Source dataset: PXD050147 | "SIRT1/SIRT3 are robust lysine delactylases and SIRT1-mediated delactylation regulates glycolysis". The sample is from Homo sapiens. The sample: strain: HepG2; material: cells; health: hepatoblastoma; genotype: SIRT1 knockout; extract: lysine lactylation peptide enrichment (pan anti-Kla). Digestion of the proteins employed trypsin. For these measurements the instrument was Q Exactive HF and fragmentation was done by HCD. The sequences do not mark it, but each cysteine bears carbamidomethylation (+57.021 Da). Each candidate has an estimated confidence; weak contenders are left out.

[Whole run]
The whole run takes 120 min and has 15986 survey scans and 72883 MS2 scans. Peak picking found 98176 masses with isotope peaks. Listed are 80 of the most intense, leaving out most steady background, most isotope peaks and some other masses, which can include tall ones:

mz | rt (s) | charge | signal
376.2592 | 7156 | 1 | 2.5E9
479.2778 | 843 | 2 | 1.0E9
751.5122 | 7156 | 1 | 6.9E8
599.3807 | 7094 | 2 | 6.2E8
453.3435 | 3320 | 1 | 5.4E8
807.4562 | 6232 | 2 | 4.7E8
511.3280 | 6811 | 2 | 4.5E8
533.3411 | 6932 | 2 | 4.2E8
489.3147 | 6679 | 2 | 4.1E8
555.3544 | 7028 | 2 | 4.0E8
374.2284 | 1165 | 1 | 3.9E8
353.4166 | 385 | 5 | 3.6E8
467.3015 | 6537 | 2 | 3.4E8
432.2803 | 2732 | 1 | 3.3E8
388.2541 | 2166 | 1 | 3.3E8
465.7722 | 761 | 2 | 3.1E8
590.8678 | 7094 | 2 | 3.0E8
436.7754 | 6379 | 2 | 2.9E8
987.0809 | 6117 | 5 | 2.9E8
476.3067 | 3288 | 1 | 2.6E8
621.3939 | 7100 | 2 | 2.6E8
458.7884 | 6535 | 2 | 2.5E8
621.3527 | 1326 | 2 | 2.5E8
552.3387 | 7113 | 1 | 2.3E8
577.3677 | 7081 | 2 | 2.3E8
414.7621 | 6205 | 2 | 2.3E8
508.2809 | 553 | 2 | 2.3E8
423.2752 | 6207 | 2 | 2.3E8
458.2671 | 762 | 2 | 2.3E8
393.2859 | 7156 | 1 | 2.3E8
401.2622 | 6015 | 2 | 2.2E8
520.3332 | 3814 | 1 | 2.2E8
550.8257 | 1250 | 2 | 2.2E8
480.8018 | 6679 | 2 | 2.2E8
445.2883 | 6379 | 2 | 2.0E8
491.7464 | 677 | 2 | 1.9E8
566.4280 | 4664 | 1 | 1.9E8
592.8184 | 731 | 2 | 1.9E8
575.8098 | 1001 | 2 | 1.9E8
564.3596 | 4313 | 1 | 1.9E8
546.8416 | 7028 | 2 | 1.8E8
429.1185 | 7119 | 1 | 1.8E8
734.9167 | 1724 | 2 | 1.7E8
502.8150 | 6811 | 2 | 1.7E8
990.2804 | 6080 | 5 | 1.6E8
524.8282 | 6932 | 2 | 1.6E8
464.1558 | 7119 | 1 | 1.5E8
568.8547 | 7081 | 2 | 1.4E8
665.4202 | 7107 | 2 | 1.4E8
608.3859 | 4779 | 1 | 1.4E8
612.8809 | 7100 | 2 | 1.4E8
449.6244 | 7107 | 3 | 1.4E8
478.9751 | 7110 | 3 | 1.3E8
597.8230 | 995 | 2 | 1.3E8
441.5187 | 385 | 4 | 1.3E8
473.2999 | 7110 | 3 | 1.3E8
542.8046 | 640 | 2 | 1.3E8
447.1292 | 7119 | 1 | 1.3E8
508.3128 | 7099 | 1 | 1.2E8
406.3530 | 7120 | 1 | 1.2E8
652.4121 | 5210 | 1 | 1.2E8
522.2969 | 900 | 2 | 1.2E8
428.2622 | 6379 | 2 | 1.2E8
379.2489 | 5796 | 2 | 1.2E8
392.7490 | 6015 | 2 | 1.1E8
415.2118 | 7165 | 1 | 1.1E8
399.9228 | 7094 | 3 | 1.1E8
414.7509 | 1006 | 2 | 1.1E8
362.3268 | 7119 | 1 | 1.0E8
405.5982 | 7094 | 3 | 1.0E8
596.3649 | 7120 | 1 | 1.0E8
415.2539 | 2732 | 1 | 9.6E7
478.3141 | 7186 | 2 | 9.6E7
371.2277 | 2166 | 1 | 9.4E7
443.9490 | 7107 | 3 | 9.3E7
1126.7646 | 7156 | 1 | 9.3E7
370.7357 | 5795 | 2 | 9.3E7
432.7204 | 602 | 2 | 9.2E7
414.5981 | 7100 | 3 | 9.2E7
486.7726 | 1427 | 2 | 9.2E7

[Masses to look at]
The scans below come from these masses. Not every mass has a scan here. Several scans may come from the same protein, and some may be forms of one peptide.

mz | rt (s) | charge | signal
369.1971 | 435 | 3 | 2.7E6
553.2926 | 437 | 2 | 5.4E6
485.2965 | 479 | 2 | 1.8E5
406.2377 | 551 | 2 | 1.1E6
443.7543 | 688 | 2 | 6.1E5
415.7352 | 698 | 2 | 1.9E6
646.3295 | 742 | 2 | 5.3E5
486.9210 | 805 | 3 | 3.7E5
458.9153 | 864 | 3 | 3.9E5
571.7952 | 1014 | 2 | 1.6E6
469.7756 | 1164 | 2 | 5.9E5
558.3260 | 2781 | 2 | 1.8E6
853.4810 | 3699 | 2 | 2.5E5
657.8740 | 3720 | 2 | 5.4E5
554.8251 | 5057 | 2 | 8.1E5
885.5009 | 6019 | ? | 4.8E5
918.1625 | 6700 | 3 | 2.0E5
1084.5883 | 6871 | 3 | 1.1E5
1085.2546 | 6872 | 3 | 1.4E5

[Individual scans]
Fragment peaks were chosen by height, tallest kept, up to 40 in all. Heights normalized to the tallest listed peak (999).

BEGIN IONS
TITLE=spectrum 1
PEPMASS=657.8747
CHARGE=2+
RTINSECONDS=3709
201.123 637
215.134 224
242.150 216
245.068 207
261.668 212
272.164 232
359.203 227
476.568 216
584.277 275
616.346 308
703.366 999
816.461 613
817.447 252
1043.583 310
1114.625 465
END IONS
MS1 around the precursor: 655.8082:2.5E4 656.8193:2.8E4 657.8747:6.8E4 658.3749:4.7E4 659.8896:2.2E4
Identified fragments:
ion	m/z
y3	359.20
y5	616.35
y6	703.37
y7	816.46
y10	1114.63
b2	201.12
b3	272.16
b10	1043.58
Assignment: TVANLLSGK[Lactyl]SPR (confidence 75%) or something unlisted (confidence 25%)

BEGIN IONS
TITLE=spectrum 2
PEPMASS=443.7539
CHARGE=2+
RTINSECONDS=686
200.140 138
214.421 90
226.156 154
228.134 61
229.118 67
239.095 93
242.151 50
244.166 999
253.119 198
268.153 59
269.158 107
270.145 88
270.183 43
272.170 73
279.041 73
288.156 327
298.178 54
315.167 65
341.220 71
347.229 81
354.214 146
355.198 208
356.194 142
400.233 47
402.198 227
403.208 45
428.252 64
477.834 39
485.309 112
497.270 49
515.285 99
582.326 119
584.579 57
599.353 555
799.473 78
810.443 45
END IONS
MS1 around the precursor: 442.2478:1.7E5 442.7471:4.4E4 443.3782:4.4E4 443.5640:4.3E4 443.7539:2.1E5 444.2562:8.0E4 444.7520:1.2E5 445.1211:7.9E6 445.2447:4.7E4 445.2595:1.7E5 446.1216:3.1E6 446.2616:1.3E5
Identified fragments:
ion	m/z
y2	244.17
y4	485.31
y5	599.35
y6	799.47
y6²⁺	400.23
b2	288.16
b3	402.20
b4	515.29
y2-H2O	226.16
y3-H2O	354.21
y3-NH3	355.20
y5-NH3	582.33
b2-H2O	270.15
b4-H2O	497.27
internal NL-CO	200.14
internal NL	228.13
internal LQ	242.15
internal K[Lactyl]N	315.17
internal NLQ	356.19
internal K[Lactyl]NL	428.25
Assignment: SK[Lactyl]NLQPK (confidence 75%) or something unlisted (confidence 25%)

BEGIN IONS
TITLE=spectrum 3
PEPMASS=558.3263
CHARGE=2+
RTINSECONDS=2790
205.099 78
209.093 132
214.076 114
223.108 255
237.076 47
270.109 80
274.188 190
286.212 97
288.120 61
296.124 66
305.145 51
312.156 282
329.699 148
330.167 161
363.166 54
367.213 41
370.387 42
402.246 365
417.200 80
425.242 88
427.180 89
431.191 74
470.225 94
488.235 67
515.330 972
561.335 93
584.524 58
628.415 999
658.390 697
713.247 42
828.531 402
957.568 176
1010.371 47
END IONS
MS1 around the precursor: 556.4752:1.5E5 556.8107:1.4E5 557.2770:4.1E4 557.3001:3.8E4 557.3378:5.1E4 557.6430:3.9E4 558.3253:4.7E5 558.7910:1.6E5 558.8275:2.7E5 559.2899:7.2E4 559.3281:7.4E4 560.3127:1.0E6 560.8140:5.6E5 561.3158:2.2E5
Identified fragments:
ion	m/z
y2	274.19
y3	402.25
y4	515.33
y5	628.42
y6	828.53
y7	957.57
b3	288.12
b4	488.24
b3-H2O	270.11
b4-H2O	470.23
internal EK[Lactyl]-H2O	312.16
internal EK[Lactyl]	330.17
internal SEK[Lactyl]	417.20
Assignment: ASEK[Lactyl]ILQVR (confidence 75%) or something unlisted (confidence 25%)

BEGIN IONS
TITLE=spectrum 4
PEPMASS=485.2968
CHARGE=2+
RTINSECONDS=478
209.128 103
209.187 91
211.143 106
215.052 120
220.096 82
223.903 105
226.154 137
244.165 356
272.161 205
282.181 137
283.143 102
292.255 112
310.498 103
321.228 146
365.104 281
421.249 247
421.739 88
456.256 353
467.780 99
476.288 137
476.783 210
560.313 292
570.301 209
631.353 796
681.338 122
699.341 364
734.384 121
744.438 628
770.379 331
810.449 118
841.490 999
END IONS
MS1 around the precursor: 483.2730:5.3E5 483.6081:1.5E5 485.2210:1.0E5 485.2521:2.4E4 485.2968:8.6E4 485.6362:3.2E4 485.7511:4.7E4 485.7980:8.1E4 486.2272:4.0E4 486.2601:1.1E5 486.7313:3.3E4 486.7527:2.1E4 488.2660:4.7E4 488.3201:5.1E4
Identified fragments:
ion	m/z
y4	560.31
y5	631.35
y6	744.44
y7	841.49
y7²⁺	421.25
b2	226.15
b2-NH3	209.13
b3-H2O	321.23
p-H2O²⁺	476.29
p-NH3²⁺	476.78
internal PL	211.14
internal AK[Lactyl]-CO	244.17
internal AK[Lactyl]	272.16
internal PLA	282.18
Assignment: KPLAAK[Lactyl]NR (confidence 85%) or something unlisted (confidence 15%)

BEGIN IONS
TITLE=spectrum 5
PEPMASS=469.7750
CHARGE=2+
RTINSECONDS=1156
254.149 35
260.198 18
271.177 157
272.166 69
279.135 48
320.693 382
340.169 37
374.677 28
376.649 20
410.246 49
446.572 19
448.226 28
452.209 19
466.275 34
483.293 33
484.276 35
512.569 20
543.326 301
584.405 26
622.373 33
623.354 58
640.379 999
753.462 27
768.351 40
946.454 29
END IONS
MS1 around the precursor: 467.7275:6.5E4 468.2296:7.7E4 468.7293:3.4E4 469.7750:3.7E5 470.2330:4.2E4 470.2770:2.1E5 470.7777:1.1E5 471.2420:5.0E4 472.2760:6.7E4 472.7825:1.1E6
Identified fragments:
ion	m/z
y4	543.33
y4²⁺	272.17
y5	640.38
y5²⁺	320.69
y6	753.46
y5-NH3	623.35
Assignment: GGALPPAK[Lactyl]R (confidence 40%) or something unlisted (confidence 60%)

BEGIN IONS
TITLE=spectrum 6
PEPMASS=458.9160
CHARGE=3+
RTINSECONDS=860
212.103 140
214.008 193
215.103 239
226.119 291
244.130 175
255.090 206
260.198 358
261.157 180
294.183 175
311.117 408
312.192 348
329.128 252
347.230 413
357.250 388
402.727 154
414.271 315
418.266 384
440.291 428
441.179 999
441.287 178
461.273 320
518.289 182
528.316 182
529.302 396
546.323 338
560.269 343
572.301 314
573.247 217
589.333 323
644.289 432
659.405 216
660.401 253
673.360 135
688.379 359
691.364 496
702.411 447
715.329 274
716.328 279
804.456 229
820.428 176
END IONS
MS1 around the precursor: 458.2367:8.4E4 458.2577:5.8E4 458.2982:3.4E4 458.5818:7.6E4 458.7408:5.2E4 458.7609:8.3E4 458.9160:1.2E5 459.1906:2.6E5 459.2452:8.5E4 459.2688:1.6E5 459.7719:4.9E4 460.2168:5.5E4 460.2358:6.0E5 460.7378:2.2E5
Identified fragments:
ion	m/z
y2	347.23
y3	418.27
y4	546.32
y5	659.41
b5	573.25
b6	644.29
b7	715.33
y4-H2O	528.32
y4-NH3	529.30
b7 M+1	716.33
Assignment: KAEEDAALQAK[Lactyl]K with an M+1 precursor (confidence 65%) or KAEEDAALQAKK[Lactyl] with an M+1 precursor (confidence 10%) or something unlisted (confidence 25%)

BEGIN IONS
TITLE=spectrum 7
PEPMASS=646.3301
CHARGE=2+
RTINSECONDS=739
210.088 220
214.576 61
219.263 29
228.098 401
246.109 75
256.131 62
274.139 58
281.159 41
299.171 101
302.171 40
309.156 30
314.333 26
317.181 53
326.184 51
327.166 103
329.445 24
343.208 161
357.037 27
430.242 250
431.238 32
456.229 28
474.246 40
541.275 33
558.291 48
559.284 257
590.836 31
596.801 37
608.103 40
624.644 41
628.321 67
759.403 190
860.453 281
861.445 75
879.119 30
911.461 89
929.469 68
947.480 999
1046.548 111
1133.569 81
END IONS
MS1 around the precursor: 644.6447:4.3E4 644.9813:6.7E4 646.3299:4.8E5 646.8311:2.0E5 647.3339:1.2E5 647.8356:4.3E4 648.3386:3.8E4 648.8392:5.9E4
Identified fragments:
ion	m/z
y3	343.21
y4	430.24
y5	559.28
y6	759.40
y7	860.45
y8	947.48
y8²⁺	474.25
y9	1046.55
y10	1133.57
b3	246.11
y3-NH3	326.18
y5-H2O	541.28
y8-H2O	929.47
y10-H2O²⁺	558.29
b3-H2O	228.10
b4-H2O	327.17
internal SPA	256.13
internal SSV	274.14
internal TK[Lactyl]	302.17
Assignment: ASSVSTK[Lactyl]ESPAR (confidence 75%) or something unlisted (confidence 25%)

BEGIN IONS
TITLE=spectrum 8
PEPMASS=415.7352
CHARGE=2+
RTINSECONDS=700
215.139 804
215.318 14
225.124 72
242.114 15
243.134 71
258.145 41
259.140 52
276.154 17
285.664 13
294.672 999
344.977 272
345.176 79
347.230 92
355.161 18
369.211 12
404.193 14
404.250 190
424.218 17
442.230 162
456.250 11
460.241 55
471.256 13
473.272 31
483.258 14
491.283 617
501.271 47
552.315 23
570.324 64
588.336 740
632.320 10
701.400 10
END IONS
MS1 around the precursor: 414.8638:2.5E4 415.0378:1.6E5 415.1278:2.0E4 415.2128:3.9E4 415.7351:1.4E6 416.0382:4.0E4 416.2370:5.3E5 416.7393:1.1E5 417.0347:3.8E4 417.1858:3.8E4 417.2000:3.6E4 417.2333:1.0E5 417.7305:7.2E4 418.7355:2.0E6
Identified fragments:
ion	m/z
y2	347.23
y3	404.25
y4	491.28
y5	588.34
y5²⁺	294.67
b2	243.13
y4-H2O	473.27
y5-H2O	570.32
y5-H2O²⁺	285.66
b2-H2O	225.12
a2	215.14
internal PSG	242.11
internal GK[Lactyl]	258.15
internal SGK[Lactyl]	345.18
internal PSGK[Lactyl]	442.23
Assignment: ELPSGK[Lactyl]K (confidence 70%) or ELPSGKK[Lactyl] (confidence 5%) or something unlisted (confidence 25%)

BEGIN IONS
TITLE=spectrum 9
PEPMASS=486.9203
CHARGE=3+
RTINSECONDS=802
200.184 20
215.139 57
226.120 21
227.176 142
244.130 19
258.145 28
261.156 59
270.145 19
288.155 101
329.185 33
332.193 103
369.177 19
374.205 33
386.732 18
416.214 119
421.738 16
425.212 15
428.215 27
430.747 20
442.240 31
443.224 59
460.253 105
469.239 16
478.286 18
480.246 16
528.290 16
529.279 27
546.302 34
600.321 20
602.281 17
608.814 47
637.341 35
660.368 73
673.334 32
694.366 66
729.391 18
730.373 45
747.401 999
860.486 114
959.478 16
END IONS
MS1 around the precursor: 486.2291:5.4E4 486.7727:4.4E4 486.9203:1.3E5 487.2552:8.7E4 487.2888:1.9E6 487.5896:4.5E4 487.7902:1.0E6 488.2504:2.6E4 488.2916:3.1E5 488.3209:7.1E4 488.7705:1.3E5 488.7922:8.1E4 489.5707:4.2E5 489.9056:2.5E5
Identified fragments:
ion	m/z
y7	637.34
y8	694.37
y9²⁺	416.21
y11	959.48
y11²⁺	480.25
y13²⁺	608.81
y14²⁺	673.33
a2	215.14
Assignment: LEGK[Lactyl]AGHGPGPGPGR (confidence 40%) or something unlisted (confidence 60%)

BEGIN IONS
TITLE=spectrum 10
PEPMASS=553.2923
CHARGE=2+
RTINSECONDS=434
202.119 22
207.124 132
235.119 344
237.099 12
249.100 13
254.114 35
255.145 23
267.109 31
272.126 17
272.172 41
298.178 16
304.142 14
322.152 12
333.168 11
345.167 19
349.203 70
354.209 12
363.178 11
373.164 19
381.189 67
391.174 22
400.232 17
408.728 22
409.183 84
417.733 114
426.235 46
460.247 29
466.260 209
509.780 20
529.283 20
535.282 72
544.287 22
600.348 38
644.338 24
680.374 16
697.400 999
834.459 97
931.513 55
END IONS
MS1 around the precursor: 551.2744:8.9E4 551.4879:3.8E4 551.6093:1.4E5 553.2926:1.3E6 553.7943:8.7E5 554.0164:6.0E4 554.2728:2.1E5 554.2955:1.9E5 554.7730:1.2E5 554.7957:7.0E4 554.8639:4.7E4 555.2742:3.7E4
Identified fragments:
ion	m/z
y2	272.17
y3	400.23
y4	600.35
y5	697.40
y5²⁺	349.20
y6	834.46
y6²⁺	417.73
y7	931.51
y7²⁺	466.26
y8²⁺	509.78
b3	272.13
b4	409.18
y2-NH3	255.15
y5-NH3	680.37
b3-H2O	254.11
b4-H2O	391.17
b6-NH3²⁺	345.17
a4	381.19
p-H2O²⁺	544.29
internal PH-CO	207.12
internal PH	235.12
internal PK[Lactyl]	298.18
internal SPH-H2O	304.14
internal SPH	322.15
internal PK[Lactyl]Q	426.24
Assignment: SSPHPK[Lactyl]QPR (confidence 90%)

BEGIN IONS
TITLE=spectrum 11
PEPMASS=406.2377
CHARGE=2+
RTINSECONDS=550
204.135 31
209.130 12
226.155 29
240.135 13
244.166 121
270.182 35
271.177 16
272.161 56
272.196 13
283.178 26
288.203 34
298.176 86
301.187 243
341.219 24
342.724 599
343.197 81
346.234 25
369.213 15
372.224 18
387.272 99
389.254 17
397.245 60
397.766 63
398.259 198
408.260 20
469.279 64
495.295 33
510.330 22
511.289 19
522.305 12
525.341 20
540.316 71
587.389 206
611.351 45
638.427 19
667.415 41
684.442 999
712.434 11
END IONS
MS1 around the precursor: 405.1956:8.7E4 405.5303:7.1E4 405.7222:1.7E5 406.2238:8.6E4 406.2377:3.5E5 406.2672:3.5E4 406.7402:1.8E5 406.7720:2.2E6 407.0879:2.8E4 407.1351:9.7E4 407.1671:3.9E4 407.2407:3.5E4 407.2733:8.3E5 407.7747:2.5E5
Identified fragments:
ion	m/z
y2	204.14
y3	301.19
y4	372.22
y5	469.28
y6	540.32
y7	611.35
b2	272.16
b3	343.20
b5	511.29
y3-H2O	283.18
a2	244.17
internal AAP	240.14
Assignment: K[Lactyl]AAPAPGK (confidence 75%) or something unlisted (confidence 25%)

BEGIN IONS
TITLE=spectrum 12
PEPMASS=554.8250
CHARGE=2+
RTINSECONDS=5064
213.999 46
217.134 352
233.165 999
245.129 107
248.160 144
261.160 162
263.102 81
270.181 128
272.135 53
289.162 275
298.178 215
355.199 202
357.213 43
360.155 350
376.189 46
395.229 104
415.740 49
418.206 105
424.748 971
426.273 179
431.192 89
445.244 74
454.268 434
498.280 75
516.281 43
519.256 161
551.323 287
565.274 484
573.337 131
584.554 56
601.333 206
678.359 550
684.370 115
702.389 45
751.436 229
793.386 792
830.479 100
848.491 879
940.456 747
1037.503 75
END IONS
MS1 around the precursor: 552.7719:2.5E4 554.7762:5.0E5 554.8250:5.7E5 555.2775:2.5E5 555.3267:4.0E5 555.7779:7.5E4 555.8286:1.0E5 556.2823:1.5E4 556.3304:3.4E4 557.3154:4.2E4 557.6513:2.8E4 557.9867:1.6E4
Identified fragments:
ion	m/z
y2	248.16
y3	395.23
y5	551.32
y6	751.44
y7	848.49
y7²⁺	424.75
y8²⁺	498.28
b2	261.16
y7-H2O	830.48
y7-H2O²⁺	415.74
a2	233.17
internal PK[Lactyl]G	355.20
internal K[Lactyl]GV	357.21
internal FPK[Lactyl]	445.24
internal PK[Lactyl]GV	454.27
internal PK[Lactyl]GVF	601.33
Assignment: LFPK[Lactyl]GVFTK (confidence 75%) or something unlisted (confidence 25%)

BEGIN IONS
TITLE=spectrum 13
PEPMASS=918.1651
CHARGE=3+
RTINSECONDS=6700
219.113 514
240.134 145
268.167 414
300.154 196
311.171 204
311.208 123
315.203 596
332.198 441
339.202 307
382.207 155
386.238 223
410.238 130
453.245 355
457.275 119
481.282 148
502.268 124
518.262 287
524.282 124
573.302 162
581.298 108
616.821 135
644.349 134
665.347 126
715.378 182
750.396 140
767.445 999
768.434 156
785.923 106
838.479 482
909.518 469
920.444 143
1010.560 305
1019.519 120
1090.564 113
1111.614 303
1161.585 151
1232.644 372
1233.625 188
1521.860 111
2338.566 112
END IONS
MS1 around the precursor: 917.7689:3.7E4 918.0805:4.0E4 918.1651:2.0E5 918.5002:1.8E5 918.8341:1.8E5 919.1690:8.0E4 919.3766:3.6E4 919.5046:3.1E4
Identified fragments:
ion	m/z
y3	315.20
y4	386.24
y5	457.28
y9	767.45
y10	838.48
y11	909.52
y12	1010.56
y13	1111.61
b2	219.11
b3	332.20
b5	518.26
b9	920.44
b10	1019.52
b11	1090.56
b12	1161.59
b13	1232.64
internal AAP	240.13
internal APV	268.17
internal LAD	300.15
internal AAAP	311.17
internal AAPV	339.20
internal PAAAA	382.21
internal PVAAA	410.24
internal PAAAAA	453.25
internal PSAFV	502.27
internal PSAFVA	573.30
Assignment: AFLADPSAFVAAAPVAAATTAAPAAAAAPAK (confidence 99%)

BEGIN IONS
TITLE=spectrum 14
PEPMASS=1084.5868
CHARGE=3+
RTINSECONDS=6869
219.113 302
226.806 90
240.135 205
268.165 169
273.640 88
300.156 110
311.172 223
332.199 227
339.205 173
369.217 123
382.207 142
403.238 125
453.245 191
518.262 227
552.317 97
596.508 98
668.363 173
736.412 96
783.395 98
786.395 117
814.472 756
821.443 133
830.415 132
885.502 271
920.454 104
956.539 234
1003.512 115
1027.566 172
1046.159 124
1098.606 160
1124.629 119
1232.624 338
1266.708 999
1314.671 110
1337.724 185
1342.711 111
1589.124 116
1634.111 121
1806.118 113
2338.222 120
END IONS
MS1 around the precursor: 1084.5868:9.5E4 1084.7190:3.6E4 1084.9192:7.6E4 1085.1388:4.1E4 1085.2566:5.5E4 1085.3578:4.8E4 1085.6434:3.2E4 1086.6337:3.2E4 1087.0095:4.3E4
Identified fragments:
ion	m/z
y7	814.47
y8	885.50
y9	956.54
y10	1027.57
y11	1098.61
y13	1266.71
y14	1337.72
b2	219.11
b3	332.20
b4	403.24
b5	518.26
b9	920.45
b13	1232.62
internal AAP	240.14
internal APV	268.17
internal LAD	300.16
internal AAAP	311.17
internal AAPV	339.21
internal PAK[Lactyl]	369.22
internal PAAAA	382.21
internal PAAAAA	453.25
internal PAK[Lactyl]VEA	668.36
Assignment: AFLADPSAFVAAAPVAAATTAAPAAAAAPAK[Lactyl]VEAK (confidence 30%) or AFLADPSAFVAAAPVAAATTAAPAAAAAPAKVEAK[Lactyl] (confidence 10%) or something unlisted (confidence 60%)

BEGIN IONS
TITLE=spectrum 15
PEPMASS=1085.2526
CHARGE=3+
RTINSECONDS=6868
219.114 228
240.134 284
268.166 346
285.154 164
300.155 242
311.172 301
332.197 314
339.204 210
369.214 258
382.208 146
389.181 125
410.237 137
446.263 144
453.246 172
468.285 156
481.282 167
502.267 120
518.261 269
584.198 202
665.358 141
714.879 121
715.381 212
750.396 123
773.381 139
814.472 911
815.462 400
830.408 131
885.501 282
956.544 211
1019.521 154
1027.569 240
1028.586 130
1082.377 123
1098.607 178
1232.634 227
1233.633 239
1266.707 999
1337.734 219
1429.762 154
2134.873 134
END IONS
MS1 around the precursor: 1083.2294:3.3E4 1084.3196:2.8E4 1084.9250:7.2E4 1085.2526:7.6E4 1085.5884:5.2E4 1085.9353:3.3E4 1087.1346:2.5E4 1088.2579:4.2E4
Identified fragments:
ion	m/z
y4	446.26
y7	814.47
y8	885.50
y9	956.54
y10	1027.57
y11	1098.61
y13	1266.71
y14	1337.73
b2	219.11
b3	332.20
b5	518.26
b8	773.38
b10	1019.52
b13	1232.63
internal AAP	240.13
internal APV	268.17
internal AAAA	285.15
internal LAD	300.16
internal AAAP	311.17
internal AAPV	339.20
internal PAK[Lactyl]	369.21
internal PAAAA	382.21
internal PVAAA	410.24
internal PAAAAA	453.25
internal PAK[Lactyl]V	468.29
internal PSAFV	502.27
b13 M+1	1233.63
Assignment: AFLADPSAFVAAAPVAAATTAAPAAAAAPAK[Lactyl]VEAK with an M+2 precursor (confidence 40%) or something unlisted (confidence 60%)

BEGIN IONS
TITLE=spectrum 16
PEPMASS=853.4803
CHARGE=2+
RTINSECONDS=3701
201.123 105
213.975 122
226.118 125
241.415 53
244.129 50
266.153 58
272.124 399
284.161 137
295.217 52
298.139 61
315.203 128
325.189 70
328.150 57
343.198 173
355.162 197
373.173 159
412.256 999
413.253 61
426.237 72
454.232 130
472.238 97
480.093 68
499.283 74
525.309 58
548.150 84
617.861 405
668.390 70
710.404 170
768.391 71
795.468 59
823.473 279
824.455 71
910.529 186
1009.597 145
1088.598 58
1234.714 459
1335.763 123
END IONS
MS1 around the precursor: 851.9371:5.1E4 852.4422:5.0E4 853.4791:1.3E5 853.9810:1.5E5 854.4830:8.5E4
Identified fragments:
ion	m/z
y3	315.20
y4	412.26
y9	910.53
y10	1009.60
y12	1234.71
y12²⁺	617.86
y13	1335.76
y13²⁺	668.39
b3	272.12
b5	472.24
y2-NH3	201.12
b5-H2O	454.23
a3	244.13
internal PQ	226.12
internal PQV	325.19
internal GDVT	373.17
internal VTPQ	426.24
Assignment: VGDVTPQVK[Lactyl]GGALPPAK (confidence 40%) or something unlisted (confidence 60%)

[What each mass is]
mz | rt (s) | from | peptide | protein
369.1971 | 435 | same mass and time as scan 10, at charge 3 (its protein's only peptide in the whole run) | SSPHPK[Lactyl]QPR | CWF19L1 (rests on one peptide)
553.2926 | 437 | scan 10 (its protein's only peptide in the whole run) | SSPHPK[Lactyl]QPR | CWF19L1 (rests on one peptide)
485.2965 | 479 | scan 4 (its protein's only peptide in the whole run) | KPLAAK[Lactyl]NR | RSU1 (rests on one peptide)
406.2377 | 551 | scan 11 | K[Lactyl]AAPAPGK (uncertain) | TCOF1, if the peptide is right
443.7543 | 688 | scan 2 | SK[Lactyl]NLQPK (uncertain) | TADA3, if the peptide is right
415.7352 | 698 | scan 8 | ELPSGK[Lactyl]K (uncertain) | PRDX6 (or a close relative), if the peptide is right
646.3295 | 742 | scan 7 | ASSVSTK[Lactyl]ESPAR (uncertain) | TCOF1, if the peptide is right
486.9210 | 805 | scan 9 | LEGK[Lactyl]AGHGPGPGPGR (only a guess) | TADA3, if the peptide is right
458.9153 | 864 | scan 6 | KAEEDAALQAK[Lactyl]K with an M+1 precursor (uncertain) | TCOF1, if the peptide is right
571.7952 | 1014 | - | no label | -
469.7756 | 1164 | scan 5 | GGALPPAK[Lactyl]R (only a guess) | TCOF1, if the peptide is right
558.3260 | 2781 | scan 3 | ASEK[Lactyl]ILQVR (uncertain) | TCOF1, if the peptide is right
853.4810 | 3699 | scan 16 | VGDVTPQVK[Lactyl]GGALPPAK (only a guess) | TCOF1, if the peptide is right
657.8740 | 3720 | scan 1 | TVANLLSGK[Lactyl]SPR (uncertain) | TCOF1, if the peptide is right
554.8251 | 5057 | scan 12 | LFPK[Lactyl]GVFTK (uncertain) | PRDX6, if the peptide is right
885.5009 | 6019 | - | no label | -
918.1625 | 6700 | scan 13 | AFLADPSAFVAAAPVAAATTAAPAAAAAPAK | RPLP0
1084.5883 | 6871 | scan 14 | AFLADPSAFVAAAPVAAATTAAPAAAAAPAK[Lactyl]VEAK (only a guess) | RPLP0, if the peptide is right
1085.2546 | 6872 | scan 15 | AFLADPSAFVAAAPVAAATTAAPAAAAAPAK[Lactyl]VEAK with an M+2 precursor (only a guess) | RPLP0, if the peptide is right